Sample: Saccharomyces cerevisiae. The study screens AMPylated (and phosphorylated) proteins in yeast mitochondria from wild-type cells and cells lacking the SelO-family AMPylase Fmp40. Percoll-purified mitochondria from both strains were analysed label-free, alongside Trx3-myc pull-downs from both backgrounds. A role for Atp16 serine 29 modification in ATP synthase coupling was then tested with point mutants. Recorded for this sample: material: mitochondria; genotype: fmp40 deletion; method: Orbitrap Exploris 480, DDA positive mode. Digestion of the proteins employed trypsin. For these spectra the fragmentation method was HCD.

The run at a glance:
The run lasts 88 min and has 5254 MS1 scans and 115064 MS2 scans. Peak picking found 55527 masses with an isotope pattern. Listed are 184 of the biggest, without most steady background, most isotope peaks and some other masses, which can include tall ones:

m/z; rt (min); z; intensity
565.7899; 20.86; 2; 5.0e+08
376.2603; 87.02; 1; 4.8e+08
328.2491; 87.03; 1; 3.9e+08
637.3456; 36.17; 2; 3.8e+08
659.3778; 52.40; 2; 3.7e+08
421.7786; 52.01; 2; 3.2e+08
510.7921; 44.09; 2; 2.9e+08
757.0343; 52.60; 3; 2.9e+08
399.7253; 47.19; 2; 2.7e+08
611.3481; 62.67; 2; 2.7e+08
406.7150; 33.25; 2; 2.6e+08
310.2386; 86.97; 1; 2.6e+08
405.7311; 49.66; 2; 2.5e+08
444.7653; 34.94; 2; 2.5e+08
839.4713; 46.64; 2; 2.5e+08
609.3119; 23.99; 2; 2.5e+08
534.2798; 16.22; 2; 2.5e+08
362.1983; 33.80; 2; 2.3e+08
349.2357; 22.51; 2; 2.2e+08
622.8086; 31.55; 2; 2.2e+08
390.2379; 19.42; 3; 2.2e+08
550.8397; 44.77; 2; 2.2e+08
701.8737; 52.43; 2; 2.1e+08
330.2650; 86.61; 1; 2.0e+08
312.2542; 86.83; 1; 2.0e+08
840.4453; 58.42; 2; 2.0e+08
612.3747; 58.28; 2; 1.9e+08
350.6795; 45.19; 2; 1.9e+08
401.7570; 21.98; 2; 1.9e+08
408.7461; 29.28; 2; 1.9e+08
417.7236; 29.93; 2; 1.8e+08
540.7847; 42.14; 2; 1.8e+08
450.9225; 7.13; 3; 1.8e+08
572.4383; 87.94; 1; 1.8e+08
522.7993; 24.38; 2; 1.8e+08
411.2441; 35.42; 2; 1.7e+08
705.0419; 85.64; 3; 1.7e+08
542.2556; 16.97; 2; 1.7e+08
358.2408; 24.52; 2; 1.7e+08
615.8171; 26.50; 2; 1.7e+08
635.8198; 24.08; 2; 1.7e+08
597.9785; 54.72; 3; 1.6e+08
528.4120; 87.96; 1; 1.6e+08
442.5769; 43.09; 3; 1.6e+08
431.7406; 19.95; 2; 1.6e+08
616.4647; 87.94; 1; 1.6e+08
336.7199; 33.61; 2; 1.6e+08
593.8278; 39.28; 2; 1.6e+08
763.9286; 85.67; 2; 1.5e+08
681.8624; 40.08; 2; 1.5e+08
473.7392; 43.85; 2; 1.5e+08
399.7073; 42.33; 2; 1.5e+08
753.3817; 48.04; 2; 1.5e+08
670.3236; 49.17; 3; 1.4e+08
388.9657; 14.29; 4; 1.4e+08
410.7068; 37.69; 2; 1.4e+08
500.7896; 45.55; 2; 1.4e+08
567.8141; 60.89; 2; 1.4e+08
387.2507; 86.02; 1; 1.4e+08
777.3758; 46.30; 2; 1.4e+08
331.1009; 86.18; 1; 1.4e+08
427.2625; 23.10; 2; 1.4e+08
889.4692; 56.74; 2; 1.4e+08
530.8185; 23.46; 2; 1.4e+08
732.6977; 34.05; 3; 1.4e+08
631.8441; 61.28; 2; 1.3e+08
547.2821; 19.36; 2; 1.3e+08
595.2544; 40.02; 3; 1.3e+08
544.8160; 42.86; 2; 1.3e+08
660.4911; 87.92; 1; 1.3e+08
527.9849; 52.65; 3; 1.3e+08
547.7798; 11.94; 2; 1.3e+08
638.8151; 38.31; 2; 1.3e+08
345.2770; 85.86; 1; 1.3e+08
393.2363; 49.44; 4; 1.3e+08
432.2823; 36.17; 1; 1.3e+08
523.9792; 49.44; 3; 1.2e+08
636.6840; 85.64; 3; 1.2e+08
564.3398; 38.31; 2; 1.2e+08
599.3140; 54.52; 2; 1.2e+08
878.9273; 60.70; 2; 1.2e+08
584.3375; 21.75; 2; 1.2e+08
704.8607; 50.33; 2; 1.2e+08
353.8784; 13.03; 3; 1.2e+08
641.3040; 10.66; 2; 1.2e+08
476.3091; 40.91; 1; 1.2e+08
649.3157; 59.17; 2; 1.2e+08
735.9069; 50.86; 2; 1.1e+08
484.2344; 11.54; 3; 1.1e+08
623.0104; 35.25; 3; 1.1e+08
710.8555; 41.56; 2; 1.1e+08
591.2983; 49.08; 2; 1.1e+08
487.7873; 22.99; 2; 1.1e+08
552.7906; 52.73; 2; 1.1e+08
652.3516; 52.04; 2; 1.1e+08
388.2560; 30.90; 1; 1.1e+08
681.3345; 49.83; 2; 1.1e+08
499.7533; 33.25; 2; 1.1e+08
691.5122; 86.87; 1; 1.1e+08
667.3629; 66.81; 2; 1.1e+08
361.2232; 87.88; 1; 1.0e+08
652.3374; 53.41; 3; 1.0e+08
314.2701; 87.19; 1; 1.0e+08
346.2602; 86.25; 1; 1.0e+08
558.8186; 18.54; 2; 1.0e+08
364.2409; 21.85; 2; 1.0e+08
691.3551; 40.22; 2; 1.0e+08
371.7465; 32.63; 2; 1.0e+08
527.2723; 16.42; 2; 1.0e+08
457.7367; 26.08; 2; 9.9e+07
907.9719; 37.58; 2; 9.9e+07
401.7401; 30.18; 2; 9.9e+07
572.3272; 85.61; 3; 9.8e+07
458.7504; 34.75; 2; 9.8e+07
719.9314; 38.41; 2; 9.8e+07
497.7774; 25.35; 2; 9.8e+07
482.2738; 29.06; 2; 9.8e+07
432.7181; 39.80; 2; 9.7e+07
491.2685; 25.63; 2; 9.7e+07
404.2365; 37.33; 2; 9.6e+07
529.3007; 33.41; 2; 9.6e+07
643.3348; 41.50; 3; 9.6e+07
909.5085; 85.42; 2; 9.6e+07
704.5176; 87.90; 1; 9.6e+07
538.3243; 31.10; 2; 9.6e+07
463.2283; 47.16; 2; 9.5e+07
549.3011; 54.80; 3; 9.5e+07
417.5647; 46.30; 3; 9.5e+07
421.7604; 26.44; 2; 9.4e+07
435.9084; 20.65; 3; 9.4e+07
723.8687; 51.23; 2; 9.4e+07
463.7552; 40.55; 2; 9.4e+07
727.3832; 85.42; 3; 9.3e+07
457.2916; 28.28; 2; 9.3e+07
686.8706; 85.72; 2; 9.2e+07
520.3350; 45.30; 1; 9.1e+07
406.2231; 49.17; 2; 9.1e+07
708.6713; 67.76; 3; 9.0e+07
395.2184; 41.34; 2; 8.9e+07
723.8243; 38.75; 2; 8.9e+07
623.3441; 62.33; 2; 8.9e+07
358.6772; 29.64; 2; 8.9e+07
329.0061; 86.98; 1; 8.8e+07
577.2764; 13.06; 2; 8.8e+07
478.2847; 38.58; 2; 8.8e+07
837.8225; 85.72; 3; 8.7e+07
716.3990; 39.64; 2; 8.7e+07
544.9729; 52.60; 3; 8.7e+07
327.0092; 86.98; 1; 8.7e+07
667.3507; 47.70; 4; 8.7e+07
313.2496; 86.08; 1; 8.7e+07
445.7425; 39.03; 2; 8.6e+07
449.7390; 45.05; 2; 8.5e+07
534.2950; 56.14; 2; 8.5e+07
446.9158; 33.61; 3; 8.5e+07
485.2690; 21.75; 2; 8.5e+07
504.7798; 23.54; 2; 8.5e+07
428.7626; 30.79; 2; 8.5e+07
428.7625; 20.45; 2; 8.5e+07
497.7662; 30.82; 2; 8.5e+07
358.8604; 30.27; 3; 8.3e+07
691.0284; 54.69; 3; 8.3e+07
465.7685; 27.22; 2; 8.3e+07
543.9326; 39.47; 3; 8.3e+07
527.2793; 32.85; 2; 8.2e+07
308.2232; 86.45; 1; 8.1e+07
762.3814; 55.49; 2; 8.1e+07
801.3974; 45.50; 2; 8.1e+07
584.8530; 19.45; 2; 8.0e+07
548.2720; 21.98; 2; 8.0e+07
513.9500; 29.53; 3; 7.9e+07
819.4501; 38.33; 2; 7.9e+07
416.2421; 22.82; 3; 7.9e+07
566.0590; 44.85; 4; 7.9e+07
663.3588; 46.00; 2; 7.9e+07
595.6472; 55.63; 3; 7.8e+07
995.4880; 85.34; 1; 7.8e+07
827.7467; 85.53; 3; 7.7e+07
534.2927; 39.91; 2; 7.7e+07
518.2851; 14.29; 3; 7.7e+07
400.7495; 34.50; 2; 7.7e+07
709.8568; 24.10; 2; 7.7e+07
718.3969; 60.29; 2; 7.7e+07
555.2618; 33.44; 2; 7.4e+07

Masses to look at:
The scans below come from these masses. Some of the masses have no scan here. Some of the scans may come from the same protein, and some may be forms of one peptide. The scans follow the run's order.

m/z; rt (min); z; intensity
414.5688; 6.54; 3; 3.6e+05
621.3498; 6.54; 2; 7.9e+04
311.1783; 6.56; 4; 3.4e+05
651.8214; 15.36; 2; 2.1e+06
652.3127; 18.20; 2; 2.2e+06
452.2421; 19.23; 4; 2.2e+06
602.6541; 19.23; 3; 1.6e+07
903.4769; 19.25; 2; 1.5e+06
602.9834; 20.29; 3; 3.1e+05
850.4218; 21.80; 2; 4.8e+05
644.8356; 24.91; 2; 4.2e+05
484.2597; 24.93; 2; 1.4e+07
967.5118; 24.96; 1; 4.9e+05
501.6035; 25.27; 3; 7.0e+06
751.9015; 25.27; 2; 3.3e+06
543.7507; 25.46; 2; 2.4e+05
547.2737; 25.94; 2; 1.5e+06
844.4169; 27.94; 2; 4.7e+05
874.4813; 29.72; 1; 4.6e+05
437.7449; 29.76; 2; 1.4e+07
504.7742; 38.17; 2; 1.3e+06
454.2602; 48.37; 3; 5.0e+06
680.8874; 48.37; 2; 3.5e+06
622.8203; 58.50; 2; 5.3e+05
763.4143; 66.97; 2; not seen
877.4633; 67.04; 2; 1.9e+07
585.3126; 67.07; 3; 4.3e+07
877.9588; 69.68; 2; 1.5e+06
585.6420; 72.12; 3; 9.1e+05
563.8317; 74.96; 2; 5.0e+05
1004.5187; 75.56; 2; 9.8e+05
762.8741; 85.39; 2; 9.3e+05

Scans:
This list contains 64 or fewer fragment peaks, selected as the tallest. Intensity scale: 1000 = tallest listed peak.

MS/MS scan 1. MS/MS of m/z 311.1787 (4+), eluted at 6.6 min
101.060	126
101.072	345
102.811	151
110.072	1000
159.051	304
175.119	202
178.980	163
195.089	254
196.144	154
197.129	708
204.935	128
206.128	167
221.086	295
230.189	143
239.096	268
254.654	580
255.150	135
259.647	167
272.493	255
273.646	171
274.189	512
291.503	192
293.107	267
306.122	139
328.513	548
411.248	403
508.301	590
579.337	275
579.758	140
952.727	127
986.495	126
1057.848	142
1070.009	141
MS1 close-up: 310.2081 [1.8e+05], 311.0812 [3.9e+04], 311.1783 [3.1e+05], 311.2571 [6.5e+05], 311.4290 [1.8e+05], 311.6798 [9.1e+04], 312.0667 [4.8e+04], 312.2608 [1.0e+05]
Interpretation: QLQGHVAPHVR, 0.99
Peak identities: 175.119 (y1); 274.189 (y2); 411.248 (y3); 206.128 (y3(2+)); 508.301 (y4); 254.654 (y4(2+)); 579.337 (y5); 272.493 (y7(3+)); 291.503 (y8(3+)); 273.646 (b5-H2O(2+)); 101.072 (a1); 195.089 (internal GH); 110.072 (immonium H)

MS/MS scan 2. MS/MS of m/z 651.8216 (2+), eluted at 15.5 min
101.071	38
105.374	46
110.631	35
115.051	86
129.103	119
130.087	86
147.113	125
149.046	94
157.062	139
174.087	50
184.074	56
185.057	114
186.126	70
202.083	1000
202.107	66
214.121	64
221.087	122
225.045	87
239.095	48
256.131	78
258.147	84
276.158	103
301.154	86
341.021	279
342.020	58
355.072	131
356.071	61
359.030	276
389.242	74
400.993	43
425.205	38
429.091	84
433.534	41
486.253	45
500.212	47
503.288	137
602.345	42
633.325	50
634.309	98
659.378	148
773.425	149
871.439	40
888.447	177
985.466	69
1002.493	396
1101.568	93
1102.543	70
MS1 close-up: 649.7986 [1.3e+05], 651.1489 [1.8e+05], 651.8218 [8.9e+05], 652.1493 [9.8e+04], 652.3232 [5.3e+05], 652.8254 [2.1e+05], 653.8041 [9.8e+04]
Interpretation: SNVNDNGVNLEK, 0.99
Peak identities: 147.113 (y1); 276.158 (y2); 389.242 (y3); 503.288 (y4); 602.345 (y5); 659.378 (y6); 773.425 (y7); 888.447 (y8); 1002.493 (y9); 1101.568 (y10); 202.083 (b2); 301.154 (b3); 129.103 (y1-H2O); 130.087 (y1-NH3); 258.147 (y2-H2O); 486.253 (y4-NH3); 985.466 (y9-NH3); 184.074 (b2-H2O); 185.057 (b2-NH3); 174.087 (a2); 186.126 (internal NV-CO); 214.121 (internal NV)

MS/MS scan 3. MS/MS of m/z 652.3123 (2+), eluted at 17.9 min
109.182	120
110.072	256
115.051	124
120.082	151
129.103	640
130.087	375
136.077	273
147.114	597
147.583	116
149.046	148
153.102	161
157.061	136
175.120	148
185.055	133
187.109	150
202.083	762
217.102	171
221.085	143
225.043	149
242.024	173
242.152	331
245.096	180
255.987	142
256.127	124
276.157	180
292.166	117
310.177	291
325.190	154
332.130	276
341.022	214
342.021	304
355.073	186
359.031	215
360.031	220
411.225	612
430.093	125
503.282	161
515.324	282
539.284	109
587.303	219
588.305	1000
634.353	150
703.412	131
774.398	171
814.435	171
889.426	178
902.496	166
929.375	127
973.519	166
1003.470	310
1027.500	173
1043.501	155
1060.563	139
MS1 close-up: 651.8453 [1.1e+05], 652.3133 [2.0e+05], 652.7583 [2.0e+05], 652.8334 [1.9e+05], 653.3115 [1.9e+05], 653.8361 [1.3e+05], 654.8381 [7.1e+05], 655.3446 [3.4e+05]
Compared with scan 2, the neutral mass is about 0.98 Da heavier. The peaks in common include scan 2's b2, y1, y2 and y4. Moved by the same mass: scan 2's y7 to 774.398, y8 to 889.426, y9 to 1003.470.
Interpretation: SNVNDN(+0.98)GVNLEK, 0.95
Peak identities: 147.114 (y1); 276.157 (y2); 503.282 (y4); 774.398 (y7); 889.426 (y8); 1003.470 (y9); 202.083 (b2); 129.103 (y1-H2O); 130.087 (y1-NH3); 185.055 (b2-NH3)

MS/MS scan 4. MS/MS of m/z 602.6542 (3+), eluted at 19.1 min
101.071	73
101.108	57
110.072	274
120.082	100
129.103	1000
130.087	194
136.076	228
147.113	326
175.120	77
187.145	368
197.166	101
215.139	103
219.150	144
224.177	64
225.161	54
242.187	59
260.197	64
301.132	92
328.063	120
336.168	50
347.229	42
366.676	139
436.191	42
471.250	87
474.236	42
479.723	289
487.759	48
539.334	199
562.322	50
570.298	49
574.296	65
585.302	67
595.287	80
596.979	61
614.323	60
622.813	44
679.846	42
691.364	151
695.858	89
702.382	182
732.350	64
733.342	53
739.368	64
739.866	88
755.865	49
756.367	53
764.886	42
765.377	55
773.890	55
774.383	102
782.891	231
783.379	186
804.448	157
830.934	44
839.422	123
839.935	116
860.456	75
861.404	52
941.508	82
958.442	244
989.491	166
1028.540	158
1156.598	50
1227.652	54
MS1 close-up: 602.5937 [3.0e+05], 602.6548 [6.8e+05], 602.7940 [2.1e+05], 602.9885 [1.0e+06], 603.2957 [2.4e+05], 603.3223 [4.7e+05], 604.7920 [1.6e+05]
Interpretation: KLSSYAQSHLENTSIK, 0.99
Peak identities: 147.113 (y1); 260.197 (y2); 347.229 (y3); 562.322 (y5); 691.364 (y6); 804.448 (y7); 941.508 (y8); 1028.540 (y9); 1156.598 (y10); 614.323 (y11(2+)); 695.858 (y12(2+)); 739.368 (y13(2+)); 782.891 (y14(2+)); 839.422 (y15(2+)); 242.187 (b2); 622.813 (b11(2+)); 679.846 (b12(2+)); 129.103 (y1-H2O); 130.087 (y1-NH3); 224.177 (b2-H2O); 225.161 (b2-NH3); 101.108 (a1); 596.979 (prec-NH3(3+)); 101.071 (immonium Q); 110.072 (immonium H); 136.076 (immonium Y); 739.866 (y13(2+) isotope)

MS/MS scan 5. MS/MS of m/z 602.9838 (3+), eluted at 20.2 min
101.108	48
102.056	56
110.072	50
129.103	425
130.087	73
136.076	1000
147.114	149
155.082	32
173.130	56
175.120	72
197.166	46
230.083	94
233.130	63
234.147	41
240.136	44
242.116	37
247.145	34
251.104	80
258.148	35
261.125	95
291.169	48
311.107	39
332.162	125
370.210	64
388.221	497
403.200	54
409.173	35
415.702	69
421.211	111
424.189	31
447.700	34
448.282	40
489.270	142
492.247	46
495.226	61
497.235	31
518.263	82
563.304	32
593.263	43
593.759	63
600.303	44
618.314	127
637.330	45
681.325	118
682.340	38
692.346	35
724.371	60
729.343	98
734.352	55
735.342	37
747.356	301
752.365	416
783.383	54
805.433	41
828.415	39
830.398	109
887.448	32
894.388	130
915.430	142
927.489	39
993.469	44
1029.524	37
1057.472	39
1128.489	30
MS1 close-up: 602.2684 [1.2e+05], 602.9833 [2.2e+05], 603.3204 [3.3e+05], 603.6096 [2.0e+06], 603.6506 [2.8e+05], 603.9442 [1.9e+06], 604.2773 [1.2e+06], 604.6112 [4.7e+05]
Relative to scan 4, the neutral mass is about 0.99 Da heavier. Shared peaks include scan 4's y1. Shifted by that mass, divided by the ion's charge: scan 4's y5 to 563.304, y6 to 692.346, y7 to 805.433, y9 to 1029.524, y14(2+) to 783.383.
Interpretation: KLSSYAQSHLEN(+0.98)TSIK, 0.85
Peak identities: 147.114 (y1); 448.282 (y4); 563.304 (y5); 692.346 (y6); 805.433 (y7); 1029.524 (y9); 783.383 (y14(2+)); 129.103 (y1-H2O); 130.087 (y1-NH3); 101.108 (a1); 409.173 (internal SSYA); 102.056 (immonium E); 110.072 (immonium H); 136.076 (immonium Y)

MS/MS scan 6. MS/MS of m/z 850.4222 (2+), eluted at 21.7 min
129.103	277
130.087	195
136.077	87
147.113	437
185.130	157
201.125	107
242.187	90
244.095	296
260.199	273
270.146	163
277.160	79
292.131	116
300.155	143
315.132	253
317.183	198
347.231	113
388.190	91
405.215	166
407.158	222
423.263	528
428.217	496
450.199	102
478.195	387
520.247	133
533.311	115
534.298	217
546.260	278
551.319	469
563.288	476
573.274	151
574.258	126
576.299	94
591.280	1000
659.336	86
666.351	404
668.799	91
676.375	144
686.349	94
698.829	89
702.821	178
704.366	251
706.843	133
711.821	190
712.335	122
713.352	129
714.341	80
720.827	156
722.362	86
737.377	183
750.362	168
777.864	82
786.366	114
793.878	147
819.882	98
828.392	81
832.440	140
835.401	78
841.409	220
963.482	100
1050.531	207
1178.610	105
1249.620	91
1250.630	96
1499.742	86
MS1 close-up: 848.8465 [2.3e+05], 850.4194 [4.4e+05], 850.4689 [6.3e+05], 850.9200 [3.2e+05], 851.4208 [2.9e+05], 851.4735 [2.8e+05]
Compared with scan 4, this peptide measures about 106.11 Da lighter. Shared peaks include scan 4's y1, y2 and y3.
Interpretation: LSSYAQSHLENTSIK, carrying a sodium ion in place of a proton (+21.982 Da) at an undetermined site, 0.90
Peak identities: 147.113 (y1); 260.199 (y2); 347.231 (y3); 713.352 (y6); 963.482 (y8); 1050.531 (y9); 1249.620 (y11); 706.843 (y12(2+)); 750.362 (y13(2+)); 793.878 (y14(2+)); 201.125 (b2); 720.827 (b13(2+)); 129.103 (y1-H2O); 130.087 (y1-NH3); 242.187 (y2-H2O); 270.146 (b3-H2O); 668.799 (b12-NH3(2+)); 711.821 (b13-H2O(2+)); 841.409 (prec-H2O(2+)); 450.199 (internal SYAQ); 136.077 (immonium Y); 1250.630 (y11 isotope)

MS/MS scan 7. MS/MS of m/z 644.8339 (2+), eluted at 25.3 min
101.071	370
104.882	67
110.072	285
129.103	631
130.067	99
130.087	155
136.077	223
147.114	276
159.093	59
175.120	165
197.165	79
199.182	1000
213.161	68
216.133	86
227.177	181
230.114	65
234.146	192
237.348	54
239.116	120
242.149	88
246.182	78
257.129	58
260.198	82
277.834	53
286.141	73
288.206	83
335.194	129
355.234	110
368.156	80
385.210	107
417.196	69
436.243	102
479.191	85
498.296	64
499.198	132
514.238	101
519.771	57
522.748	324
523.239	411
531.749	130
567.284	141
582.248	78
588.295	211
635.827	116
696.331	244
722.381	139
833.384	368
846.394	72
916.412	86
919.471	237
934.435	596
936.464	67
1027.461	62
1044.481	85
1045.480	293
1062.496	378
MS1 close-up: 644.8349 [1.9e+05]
Interpretation: LIQTHEMTTSK, 0.99
Peak identities: 147.114 (y1); 234.146 (y2); 335.194 (y3); 436.243 (y4); 567.284 (y5); 696.331 (y6); 833.384 (y7); 417.196 (y7(2+)); 934.435 (y8); 1062.496 (y9); 531.749 (y9(2+)); 588.295 (y10(2+)); 227.177 (b2); 355.234 (b3); 722.381 (b6); 129.103 (y1-H2O); 130.087 (y1-NH3); 216.133 (y2-H2O); 1044.481 (y9-H2O); 522.748 (y9-H2O(2+)); 523.239 (y9-NH3(2+)); 936.464 (b8-H2O); 199.182 (a2); 635.827 (prec-H2O(2+)); 230.114 (internal QT); 239.116 (internal TH); 242.149 (internal IQ); 368.156 (internal THE); 499.198 (internal THEM); 101.071 (immonium Q); 110.072 (immonium H)

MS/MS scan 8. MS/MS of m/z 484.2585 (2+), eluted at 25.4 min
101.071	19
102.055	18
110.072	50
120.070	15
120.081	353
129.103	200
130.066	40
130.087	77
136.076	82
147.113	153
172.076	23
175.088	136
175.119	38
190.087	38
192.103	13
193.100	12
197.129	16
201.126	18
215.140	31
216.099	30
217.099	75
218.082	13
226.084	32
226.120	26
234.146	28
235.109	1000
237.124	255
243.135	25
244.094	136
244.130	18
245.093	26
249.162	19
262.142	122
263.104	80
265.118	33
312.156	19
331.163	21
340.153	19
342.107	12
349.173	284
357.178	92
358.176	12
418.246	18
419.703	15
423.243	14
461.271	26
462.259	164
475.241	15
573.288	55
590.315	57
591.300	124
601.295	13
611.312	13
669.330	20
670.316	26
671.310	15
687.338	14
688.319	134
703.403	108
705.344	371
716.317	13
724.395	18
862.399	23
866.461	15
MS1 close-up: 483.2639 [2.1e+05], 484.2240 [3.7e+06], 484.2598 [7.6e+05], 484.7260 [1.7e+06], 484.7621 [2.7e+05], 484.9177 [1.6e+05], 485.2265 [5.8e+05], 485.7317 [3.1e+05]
Interpretation: TYIENLSK, 0.99
Peak identities: 147.113 (y1); 234.146 (y2); 461.271 (y4); 590.315 (y5); 703.403 (y6); 866.461 (y7); 265.118 (b2); 129.103 (y1-H2O); 130.087 (y1-NH3); 573.288 (y5-NH3); 237.124 (a2); 102.055 (immonium E); 136.076 (immonium Y)
Probable co-eluting peptide: DFNELSDK (2+, m/z 484.22): 262.142 (y2); 263.104 (b2); 349.173 (y3); 462.259 (y4); 591.300 (y5); 705.344 (y6)

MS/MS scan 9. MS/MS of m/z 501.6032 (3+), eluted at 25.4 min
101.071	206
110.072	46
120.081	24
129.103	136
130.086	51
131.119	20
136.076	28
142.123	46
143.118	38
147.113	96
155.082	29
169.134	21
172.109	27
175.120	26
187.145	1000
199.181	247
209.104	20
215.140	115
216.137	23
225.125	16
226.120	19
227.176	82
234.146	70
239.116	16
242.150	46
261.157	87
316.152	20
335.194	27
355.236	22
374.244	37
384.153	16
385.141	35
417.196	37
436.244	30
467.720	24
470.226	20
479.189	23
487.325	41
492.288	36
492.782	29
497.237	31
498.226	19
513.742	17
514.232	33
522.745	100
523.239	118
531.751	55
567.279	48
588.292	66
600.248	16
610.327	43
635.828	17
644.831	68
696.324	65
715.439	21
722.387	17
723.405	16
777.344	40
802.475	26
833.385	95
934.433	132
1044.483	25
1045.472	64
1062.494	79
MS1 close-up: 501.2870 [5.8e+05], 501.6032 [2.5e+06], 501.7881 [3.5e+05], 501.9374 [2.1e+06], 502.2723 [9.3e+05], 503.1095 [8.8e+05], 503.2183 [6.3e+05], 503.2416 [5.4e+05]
Compared with scan 7, the neutral mass is about 214.13 Da heavier. The peaks in common include that scan's y5, y6, y7, y7(2+), y8, y9, y9(2+) and y10(2+).
Interpretation: TILIQTHEMTTSK, 0.99
Peak identities: 147.113 (y1); 234.146 (y2); 335.194 (y3); 436.244 (y4); 567.279 (y5); 696.324 (y6); 833.385 (y7); 417.196 (y7(2+)); 934.433 (y8); 467.720 (y8(2+)); 1062.494 (y9); 531.751 (y9(2+)); 588.292 (y10(2+)); 644.831 (y11(2+)); 215.140 (b2); 129.103 (y1-H2O); 130.086 (y1-NH3); 216.137 (y2-H2O); 1044.483 (y9-H2O); 1045.472 (y9-NH3); 522.745 (y9-H2O(2+)); 523.239 (y9-NH3(2+)); 635.828 (y11-H2O(2+)); 187.145 (a2); 199.181 (internal IL-CO); 227.176 (internal IL); 239.116 (internal TH); 242.150 (internal IQ); 355.236 (internal LIQ); 101.071 (immonium Q); 110.072 (immonium H)
Probable co-eluting peptide: QASDILINK (2+, m/z 501.29): 261.157 (y2); 374.244 (y3); 487.325 (y4); 715.439 (y6); 802.475 (y7)

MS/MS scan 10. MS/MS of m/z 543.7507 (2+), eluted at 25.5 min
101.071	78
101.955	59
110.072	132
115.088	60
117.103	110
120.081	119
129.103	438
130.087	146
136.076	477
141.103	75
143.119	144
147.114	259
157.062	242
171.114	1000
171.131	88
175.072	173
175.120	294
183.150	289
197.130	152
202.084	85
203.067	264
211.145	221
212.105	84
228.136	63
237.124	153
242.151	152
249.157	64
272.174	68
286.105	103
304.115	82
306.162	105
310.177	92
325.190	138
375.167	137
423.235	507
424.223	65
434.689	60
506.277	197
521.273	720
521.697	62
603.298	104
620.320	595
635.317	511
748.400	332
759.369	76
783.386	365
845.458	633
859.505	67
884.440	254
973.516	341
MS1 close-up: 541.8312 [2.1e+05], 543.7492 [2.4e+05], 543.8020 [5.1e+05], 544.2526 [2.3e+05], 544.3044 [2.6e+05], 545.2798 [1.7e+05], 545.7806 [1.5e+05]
Interpretation: SDTYNSIMR, 0.99
Peak identities: 175.120 (y1); 306.162 (y2); 506.277 (y4); 620.320 (y5); 783.386 (y6); 884.440 (y7); 203.067 (b2); 304.115 (b3); 603.298 (y5-NH3); 286.105 (b3-H2O); 175.072 (a2); 136.076 (immonium Y)
Probable co-eluting peptide: IGAPLNPNYK (2+, m/z 543.80): 147.114 (y1); 171.114 (b2); 242.151 (b3); 310.177 (y2); 424.223 (y3); 521.273 (y4); 635.317 (y5); 748.400 (y6); 845.458 (y7); 973.516 (y9)

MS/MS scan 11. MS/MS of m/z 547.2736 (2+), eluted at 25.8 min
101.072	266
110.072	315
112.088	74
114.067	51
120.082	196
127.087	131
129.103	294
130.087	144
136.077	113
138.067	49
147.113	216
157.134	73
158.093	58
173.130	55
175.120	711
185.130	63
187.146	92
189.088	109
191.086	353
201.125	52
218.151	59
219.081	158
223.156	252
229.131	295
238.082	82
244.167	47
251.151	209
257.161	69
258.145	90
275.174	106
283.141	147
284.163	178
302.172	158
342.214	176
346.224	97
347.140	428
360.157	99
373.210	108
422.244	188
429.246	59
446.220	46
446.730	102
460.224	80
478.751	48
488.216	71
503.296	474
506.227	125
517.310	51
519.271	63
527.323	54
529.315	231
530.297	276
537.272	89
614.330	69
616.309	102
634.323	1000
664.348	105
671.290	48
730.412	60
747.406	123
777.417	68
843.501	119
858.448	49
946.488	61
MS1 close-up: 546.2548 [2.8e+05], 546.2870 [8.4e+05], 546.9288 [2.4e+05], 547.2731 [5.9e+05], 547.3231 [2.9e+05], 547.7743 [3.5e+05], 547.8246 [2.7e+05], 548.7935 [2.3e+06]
Interpretation: M(+15.99)AQIPN(+0.98)FQK, 0.99
Peak identities: 147.113 (y1); 275.174 (y2); 422.244 (y3); 537.272 (y4); 634.323 (y5); 747.406 (y6); 219.081 (b2); 347.140 (b3); 460.224 (b4); 129.103 (y1-H2O); 130.087 (y1-NH3); 257.161 (y2-H2O); 258.145 (y2-NH3); 858.448 (y7-NH3); 283.141 (b3-CH4SO); 191.086 (a2); 360.157 (internal PN(+0.98)F); 488.216 (internal PN(+0.98)FQ); 101.072 (immonium Q); 120.082 (immonium F)

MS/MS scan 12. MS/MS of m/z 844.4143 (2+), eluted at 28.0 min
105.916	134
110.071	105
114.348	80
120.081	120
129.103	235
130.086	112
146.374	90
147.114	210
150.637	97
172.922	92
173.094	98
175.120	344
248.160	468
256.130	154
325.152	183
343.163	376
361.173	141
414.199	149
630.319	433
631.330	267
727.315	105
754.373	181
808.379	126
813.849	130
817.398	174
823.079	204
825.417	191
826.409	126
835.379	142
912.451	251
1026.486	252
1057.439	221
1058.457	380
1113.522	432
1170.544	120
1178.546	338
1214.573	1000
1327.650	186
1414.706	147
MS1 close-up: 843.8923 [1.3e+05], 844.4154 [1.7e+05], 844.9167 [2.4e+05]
Interpretation: ATTSITSNSATTTFER, 0.99
Peak identities: 175.120 (y1); 754.373 (y6); 825.417 (y7); 912.451 (y8); 1026.486 (y9); 1113.522 (y10); 1214.573 (y11); 1327.650 (y12); 1414.706 (y13); 173.094 (b2); 361.173 (b4); 808.379 (y7-NH3); 256.130 (b3-H2O); 343.163 (b4-H2O); 120.081 (immonium F)

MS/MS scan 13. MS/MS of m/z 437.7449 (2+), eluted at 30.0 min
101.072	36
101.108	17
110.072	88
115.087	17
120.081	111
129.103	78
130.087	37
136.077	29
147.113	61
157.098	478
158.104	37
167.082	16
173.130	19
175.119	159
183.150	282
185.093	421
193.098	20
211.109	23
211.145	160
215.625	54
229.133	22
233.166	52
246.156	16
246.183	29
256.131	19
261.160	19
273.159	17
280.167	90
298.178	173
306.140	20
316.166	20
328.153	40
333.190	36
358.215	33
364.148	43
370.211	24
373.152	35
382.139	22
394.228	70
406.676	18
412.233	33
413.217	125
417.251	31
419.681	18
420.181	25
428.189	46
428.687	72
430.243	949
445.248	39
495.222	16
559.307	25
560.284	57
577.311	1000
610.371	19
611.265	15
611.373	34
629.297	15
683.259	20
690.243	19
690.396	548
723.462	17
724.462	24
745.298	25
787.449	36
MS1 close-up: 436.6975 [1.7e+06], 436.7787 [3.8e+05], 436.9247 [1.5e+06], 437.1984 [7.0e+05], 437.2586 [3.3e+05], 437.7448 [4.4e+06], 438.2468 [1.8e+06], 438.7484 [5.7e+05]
Interpretation: SPIFPSAR, 0.99
Peak identities: 175.119 (y1); 246.156 (y2); 333.190 (y3); 430.243 (y4); 215.625 (y4(2+)); 577.311 (y5); 690.396 (y6); 787.449 (y7); 394.228 (y7(2+)); 185.093 (b2); 298.178 (b3); 445.248 (b4); 229.133 (y2-NH3); 316.166 (y3-NH3); 412.233 (y4-H2O); 413.217 (y4-NH3); 560.284 (y5-NH3); 167.082 (b2-H2O); 280.167 (b3-H2O); 157.098 (a2); 417.251 (a4); 183.150 (internal PI-CO); 211.145 (internal PI); 233.166 (internal IF-CO); 256.131 (internal PSA); 261.160 (internal IF); 358.215 (internal PIF); 120.081 (immonium F)

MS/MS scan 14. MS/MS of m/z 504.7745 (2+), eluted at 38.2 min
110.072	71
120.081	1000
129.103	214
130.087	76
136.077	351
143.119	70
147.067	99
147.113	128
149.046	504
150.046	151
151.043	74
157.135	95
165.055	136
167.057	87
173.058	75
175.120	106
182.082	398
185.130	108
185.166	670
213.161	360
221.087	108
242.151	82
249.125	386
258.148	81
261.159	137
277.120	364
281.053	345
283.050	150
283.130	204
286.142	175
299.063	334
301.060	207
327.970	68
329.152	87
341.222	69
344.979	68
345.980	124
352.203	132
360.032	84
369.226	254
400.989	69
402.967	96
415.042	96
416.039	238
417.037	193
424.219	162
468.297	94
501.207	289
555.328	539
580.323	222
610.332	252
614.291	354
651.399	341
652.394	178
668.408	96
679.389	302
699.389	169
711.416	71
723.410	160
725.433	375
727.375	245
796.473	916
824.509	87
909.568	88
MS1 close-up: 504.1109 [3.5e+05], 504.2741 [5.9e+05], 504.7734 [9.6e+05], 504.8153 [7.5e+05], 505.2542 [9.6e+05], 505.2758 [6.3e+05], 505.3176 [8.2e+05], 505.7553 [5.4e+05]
Interpretation: DGLISVYNK, 0.90
Peak identities: 147.113 (y1); 261.159 (y2); 424.219 (y3); 610.332 (y5); 723.410 (y6); 173.058 (b2); 286.142 (b3); 129.103 (y1-H2O); 130.087 (y1-NH3); 258.148 (a3); 136.077 (immonium Y)
Probable co-eluting peptide: VLAGISVPPR (2+, m/z 504.82): 175.120 (y1); 213.161 (b2); 341.222 (b4); 369.226 (y3); 468.297 (y4); 555.328 (y5); 725.433 (y7); 796.473 (y8)

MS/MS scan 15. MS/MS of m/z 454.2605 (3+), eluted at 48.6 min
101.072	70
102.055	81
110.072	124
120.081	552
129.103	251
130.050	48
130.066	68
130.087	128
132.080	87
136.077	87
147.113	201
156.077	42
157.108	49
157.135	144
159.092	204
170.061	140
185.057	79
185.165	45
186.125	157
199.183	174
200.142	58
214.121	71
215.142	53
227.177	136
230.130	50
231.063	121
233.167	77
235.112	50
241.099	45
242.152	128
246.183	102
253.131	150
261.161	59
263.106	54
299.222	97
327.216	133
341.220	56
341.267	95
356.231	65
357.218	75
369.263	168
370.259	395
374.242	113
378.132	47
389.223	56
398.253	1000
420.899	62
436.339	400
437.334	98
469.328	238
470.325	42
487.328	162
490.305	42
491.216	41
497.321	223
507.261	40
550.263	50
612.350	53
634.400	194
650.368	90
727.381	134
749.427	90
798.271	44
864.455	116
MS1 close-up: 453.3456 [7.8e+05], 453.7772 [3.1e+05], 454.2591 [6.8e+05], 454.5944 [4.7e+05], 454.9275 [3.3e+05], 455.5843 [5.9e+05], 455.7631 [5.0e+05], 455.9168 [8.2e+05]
Interpretation: RGLAVN(+0.98)DFLQVK, 0.99
Peak identities: 147.113 (y1); 246.183 (y2); 374.242 (y3); 487.328 (y4); 634.400 (y5); 749.427 (y6); 864.455 (y7); 327.216 (b3); 398.253 (b4); 497.321 (b5); 612.350 (b6); 727.381 (b7); 129.103 (y1-H2O); 130.087 (y1-NH3); 356.231 (y3-H2O); 357.218 (y3-NH3); 299.222 (a3); 370.259 (a4); 469.328 (a5); 231.063 (internal N(+0.98)D); 233.167 (internal FL-CO); 235.112 (internal DF-CO); 242.152 (internal LQ); 261.161 (internal FL); 263.106 (internal DF); 341.220 (internal LQV); 378.132 (internal N(+0.98)DF); 389.223 (internal FLQ); 491.216 (internal N(+0.98)DFL); 101.072 (immonium Q); 120.081 (immonium F)

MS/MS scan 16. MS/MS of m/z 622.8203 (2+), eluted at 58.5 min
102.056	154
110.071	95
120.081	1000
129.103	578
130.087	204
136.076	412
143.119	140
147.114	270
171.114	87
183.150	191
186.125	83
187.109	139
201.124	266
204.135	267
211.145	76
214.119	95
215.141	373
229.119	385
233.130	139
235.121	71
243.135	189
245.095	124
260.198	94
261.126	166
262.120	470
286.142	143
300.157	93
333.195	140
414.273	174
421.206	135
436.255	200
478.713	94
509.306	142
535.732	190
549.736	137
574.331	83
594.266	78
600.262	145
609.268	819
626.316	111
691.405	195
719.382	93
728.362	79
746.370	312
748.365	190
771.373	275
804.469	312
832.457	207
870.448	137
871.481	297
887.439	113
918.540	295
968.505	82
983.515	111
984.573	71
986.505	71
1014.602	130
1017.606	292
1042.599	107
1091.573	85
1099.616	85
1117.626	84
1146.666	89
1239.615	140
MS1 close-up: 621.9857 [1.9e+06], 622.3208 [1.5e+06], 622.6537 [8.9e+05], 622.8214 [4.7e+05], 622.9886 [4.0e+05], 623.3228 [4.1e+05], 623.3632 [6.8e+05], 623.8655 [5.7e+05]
Interpretation: FNLVSSTYWK, 0.99
Peak identities: 147.114 (y1); 333.195 (y2); 771.373 (y6); 870.448 (y7); 983.515 (y8); 262.120 (b2); 129.103 (y1-H2O); 130.087 (y1-NH3); 245.095 (b2-NH3); 120.081 (immonium F); 136.076 (immonium Y)

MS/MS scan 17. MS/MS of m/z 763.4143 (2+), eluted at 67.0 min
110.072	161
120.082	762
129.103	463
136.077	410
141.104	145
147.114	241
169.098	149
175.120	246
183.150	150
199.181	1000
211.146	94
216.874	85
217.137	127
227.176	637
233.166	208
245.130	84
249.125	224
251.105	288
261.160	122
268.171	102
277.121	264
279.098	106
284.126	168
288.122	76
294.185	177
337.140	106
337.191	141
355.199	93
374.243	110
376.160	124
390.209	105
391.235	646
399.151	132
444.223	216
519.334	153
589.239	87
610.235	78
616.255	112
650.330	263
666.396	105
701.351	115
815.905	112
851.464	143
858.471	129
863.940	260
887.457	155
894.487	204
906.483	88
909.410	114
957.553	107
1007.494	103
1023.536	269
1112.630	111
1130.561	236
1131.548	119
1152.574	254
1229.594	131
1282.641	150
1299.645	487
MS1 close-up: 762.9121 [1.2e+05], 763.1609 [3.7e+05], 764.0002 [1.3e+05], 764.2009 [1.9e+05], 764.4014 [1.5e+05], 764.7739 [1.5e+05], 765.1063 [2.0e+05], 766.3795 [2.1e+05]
Interpretation: LLFEENNFKPFK, 0.99
Peak identities: 147.114 (y1); 294.185 (y2); 391.235 (y3); 519.334 (y4); 666.396 (y5); 894.487 (y7); 1023.536 (y8); 1152.574 (y9); 1299.645 (y10); 650.330 (y10(2+)); 227.176 (b2); 374.243 (b3); 1007.494 (b8); 129.103 (y1-H2O); 1282.641 (y10-NH3); 199.181 (a2); 217.137 (internal PF-CO); 233.166 (internal LF-CO); 245.130 (internal PF); 249.125 (internal FE-CO); 261.160 (internal LF); 277.121 (internal FE); 120.082 (immonium F)

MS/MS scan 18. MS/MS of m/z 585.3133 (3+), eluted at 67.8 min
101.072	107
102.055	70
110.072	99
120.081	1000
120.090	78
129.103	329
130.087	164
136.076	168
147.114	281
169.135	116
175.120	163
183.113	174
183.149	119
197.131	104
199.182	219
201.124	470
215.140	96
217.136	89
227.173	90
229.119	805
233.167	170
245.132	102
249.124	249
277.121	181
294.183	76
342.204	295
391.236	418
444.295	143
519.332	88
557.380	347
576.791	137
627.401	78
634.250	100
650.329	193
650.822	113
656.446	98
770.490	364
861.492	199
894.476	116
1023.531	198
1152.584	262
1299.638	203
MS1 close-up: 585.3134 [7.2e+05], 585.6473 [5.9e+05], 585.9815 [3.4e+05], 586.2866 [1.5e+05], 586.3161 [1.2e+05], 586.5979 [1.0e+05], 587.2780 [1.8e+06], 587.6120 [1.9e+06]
Against scan 17, this peptide measures about 228.10 Da heavier. Shared peaks include that scan's y1, y2, y3, y4, y8, y9, y10 and y10(2+).
Interpretation: IDLLFEENNFKPFK, 0.99
Peak identities: 147.114 (y1); 294.183 (y2); 391.236 (y3); 519.332 (y4); 1023.531 (y8); 1152.584 (y9); 576.791 (y9(2+)); 1299.638 (y10); 650.329 (y10(2+)); 229.119 (b2); 342.204 (b3); 129.103 (y1-H2O); 130.087 (y1-NH3); 201.124 (a2); 217.136 (internal PF-CO); 245.132 (internal PF); 249.124 (internal FE-CO); 277.121 (internal FE); 102.055 (immonium E); 120.081 (immonium F)

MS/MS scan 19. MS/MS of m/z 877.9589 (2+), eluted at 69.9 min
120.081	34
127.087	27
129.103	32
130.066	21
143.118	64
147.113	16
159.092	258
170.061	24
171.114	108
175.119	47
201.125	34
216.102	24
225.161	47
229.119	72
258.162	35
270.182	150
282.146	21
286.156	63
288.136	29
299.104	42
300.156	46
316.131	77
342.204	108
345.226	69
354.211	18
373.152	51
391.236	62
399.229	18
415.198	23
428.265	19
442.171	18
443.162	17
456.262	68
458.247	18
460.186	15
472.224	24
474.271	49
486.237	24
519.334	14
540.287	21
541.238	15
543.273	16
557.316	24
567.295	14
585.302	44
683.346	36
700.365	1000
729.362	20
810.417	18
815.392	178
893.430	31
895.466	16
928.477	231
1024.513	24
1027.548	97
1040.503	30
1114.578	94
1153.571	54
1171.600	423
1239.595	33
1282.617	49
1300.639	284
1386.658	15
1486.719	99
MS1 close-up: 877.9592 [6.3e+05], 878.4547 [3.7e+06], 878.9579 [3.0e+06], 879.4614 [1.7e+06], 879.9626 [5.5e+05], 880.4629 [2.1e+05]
Against scan 18, this peptide measures about 0.99 Da heavier. Recurring here: scan 18's b2, b3, y1, y3 and y4. Moved by the same mass: that scan's y8 to 1024.513, y9 to 1153.571, y10 to 1300.639.
Interpretation: IDLLFEENN(+0.98)FKPFK, 0.50; else IDLLFEEN(+0.98)NFKPFK, 0.45
The fragments leave the site open.
Peak identities, assuming the first: 147.113 (y1); 391.236 (y3); 519.334 (y4); 895.466 (y7); 1024.513 (y8); 1153.571 (y9); 1300.639 (y10); 229.119 (b2); 342.204 (b3); 129.103 (y1-H2O); 1282.617 (y10-H2O); 201.125 (a2); 120.081 (immonium F)

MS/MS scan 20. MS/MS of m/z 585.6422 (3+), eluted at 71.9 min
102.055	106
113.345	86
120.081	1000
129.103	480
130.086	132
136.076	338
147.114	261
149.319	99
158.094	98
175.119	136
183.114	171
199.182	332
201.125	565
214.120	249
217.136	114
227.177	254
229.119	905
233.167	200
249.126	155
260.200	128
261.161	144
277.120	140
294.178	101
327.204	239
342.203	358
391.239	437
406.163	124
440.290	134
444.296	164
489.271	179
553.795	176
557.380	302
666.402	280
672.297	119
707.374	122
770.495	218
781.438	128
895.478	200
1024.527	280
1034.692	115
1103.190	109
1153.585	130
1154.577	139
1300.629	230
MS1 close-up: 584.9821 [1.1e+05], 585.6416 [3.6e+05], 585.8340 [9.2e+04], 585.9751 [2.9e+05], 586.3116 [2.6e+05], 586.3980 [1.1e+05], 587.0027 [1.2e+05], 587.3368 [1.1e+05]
Against scan 18, this peptide measures about 0.99 Da heavier. Recurring here: that scan's b2, b3, y1, y2 and y3. Shifted by that mass: that scan's y8 to 1024.527, y10 to 1300.629.
Interpretation: IDLLFEENN(+0.98)FKPFK, 0.90; else IDLLFEEN(+0.98)NFKPFK, 0.05
The fragments leave the site open.
Peak identities, assuming the first: 147.114 (y1); 294.178 (y2); 391.239 (y3); 666.402 (y5); 781.438 (y6); 895.478 (y7); 1024.527 (y8); 1300.629 (y10); 707.374 (y11(2+)); 229.119 (b2); 342.203 (b3); 129.103 (y1-H2O); 130.086 (y1-NH3); 201.125 (a2); 199.182 (internal LL-CO); 227.177 (internal LL); 233.167 (internal LF-CO); 249.126 (internal FE-CO); 261.161 (internal LF); 277.120 (internal FE); 406.163 (internal FEE); 489.271 (internal DLLF); 102.055 (immonium E); 120.081 (immonium F)

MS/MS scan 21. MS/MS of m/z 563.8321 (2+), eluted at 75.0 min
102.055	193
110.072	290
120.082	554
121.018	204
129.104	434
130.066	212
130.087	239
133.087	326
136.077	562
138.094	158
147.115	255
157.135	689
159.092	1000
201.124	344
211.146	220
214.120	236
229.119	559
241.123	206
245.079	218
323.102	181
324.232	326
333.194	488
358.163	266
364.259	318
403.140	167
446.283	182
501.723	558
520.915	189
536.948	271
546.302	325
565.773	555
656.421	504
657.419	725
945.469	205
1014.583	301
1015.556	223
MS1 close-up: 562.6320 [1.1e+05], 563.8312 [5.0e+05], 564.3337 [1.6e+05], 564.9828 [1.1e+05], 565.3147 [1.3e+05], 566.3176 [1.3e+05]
Interpretation: IDELPLLWK, 0.99
Peak identities: 147.115 (y1); 333.194 (y2); 446.283 (y3); 656.421 (y5); 229.119 (b2); 358.163 (b3); 129.104 (y1-H2O); 130.087 (y1-NH3); 201.124 (a2); 324.232 (internal LPL); 102.055 (immonium E); 159.092 (immonium W)

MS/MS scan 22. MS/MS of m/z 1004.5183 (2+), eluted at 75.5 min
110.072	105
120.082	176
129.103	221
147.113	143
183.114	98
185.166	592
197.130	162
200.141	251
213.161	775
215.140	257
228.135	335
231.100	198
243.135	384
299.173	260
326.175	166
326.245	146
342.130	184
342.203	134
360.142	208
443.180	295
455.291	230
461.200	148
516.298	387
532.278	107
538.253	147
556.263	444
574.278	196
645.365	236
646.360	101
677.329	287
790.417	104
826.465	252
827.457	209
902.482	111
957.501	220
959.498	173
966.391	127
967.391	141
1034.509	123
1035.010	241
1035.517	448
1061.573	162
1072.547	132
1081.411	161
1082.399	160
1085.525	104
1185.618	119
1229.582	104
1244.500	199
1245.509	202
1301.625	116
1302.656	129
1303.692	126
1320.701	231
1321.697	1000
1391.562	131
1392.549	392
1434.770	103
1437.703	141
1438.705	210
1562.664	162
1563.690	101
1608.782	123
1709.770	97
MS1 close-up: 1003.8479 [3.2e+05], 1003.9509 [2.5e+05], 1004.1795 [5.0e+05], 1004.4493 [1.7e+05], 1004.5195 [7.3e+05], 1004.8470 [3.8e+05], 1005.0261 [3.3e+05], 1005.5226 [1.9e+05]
Interpretation: ITEETIPYGTLIWATGN(+0.98)K, 0.85
Peak identities: 147.113 (y1); 677.329 (y6); 790.417 (y7); 1061.573 (y10); 1321.697 (y12); 1434.770 (y13); 215.140 (b2); 574.278 (b5); 129.103 (y1-H2O); 1303.692 (y12-H2O); 197.130 (b2-H2O); 326.175 (b3-H2O); 556.263 (b5-H2O); 342.130 (internal TEE-H2O); 360.142 (internal TEE); 532.278 (internal PYGTL); 645.365 (internal PYGTLI)

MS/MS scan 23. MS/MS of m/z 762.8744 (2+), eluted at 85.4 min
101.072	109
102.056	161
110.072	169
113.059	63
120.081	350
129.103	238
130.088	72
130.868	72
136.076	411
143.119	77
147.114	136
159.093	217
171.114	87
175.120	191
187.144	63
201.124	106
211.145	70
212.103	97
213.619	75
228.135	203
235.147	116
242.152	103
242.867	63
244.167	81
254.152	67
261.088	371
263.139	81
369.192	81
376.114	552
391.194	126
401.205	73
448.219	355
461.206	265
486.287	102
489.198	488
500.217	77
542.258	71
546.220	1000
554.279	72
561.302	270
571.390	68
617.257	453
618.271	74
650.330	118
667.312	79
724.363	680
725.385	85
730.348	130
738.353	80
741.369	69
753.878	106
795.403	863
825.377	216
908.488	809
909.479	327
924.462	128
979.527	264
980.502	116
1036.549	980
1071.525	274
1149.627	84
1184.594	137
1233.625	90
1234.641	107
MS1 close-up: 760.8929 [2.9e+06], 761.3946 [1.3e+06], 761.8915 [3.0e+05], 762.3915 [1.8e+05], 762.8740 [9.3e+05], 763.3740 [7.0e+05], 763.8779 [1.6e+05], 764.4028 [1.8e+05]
Interpretation: YN(-17.03)DLGALAYLGSER, 0.75
Peak identities: 175.120 (y1); 391.194 (y3); 448.219 (y4); 561.302 (y5); 724.363 (y6); 795.403 (y7); 908.488 (y8); 979.527 (y9); 1036.549 (y10); 1149.627 (y11); 261.088 (b2); 376.114 (b3); 489.198 (b4); 546.220 (b5); 617.257 (b6); 730.348 (b7); 461.206 (a4); 753.878 (prec-H2O(2+)); 143.119 (internal LG-CO); 171.114 (internal LG); 242.152 (internal LGA); 102.056 (immonium E); 136.076 (immonium Y)

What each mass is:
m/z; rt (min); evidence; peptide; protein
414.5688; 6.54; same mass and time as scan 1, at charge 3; QLQGHVAPHVR; GPD2
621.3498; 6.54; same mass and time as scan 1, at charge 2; QLQGHVAPHVR; GPD2
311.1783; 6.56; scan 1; QLQGHVAPHVR; GPD2
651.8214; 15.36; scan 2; SNVNDNGVNLEK; AIM24
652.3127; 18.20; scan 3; SNVNDN(+0.98)GVNLEK; AIM24
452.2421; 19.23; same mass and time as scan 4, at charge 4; KLSSYAQSHLENTSIK; NDI1
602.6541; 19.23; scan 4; KLSSYAQSHLENTSIK; NDI1
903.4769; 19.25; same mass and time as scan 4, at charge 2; KLSSYAQSHLENTSIK; NDI1
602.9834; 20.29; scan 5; KLSSYAQSHLEN(+0.98)TSIK; NDI1
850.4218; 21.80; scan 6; LSSYAQSHLENTSIK and a sodium ion in place of a proton (+21.982 Da), position not fixed by the fragments; NDI1
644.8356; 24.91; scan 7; LIQTHEMTTSK; AIM24
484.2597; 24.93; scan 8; TYIENLSK; AIM24
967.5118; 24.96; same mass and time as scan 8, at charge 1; TYIENLSK; AIM24
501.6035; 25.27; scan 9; TILIQTHEMTTSK; AIM24
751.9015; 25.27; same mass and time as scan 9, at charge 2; TILIQTHEMTTSK; AIM24
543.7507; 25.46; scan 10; SDTYNSIMR; PET309
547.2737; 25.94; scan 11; M(+15.99)AQIPN(+0.98)FQK; NDI1
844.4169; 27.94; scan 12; ATTSITSNSATTTFER; PET309
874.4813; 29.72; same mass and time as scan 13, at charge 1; SPIFPSAR; AIM24
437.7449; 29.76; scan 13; SPIFPSAR; AIM24
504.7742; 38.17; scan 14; DGLISVYNK; PET309
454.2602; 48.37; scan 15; RGLAVN(+0.98)DFLQVK; NDI1
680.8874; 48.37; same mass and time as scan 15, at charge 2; RGLAVN(+0.98)DFLQVK; NDI1
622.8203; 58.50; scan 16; FNLVSSTYWK; PET309
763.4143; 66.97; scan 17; LLFEENNFKPFK; NDI1
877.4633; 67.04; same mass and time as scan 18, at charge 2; IDLLFEENNFKPFK; NDI1
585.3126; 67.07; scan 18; IDLLFEENNFKPFK; NDI1
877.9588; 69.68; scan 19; IDLLFEENN(+0.98)FKPFK (site uncertain); NDI1
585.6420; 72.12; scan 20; IDLLFEENN(+0.98)FKPFK (site uncertain); NDI1
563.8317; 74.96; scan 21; IDELPLLWK; PET309
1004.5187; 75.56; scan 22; ITEETIPYGTLIWATGN(+0.98)K; NDI1
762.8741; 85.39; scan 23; YN(-17.03)DLGALAYLGSER (uncertain); NDI1, if the peptide is right

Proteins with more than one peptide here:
- Scans 2, 3, 7, 8, 9 and 13: 5 peptides of Altered inheritance of mitochondria protein 24, mitochondrial (AIM24, P47127). These scans cover residues 35-42, 171-178, 316-328 and 344-355 of its 394 residues.
- Scans 4, 5, 6, 11, 15, 17, 18, 19, 20 and 22: 7 peptides of Rotenone-insensitive NADH-ubiquinone oxidoreductase, mitochondrial (NDI1, P32340). These scans cover residues 284-299, 325-342, 362-373, 410-418 and 427-440 of its 513 residues. Scan 23 may belong here too.
- Scans 10, 12, 14, 16 and 21: 5 peptides of Mitochondrial COX1 translation regulator PET309 (PET309, P32522). These scans cover residues 70-85, 294-303, 522-530, 791-799 and 887-895 of its 965 residues.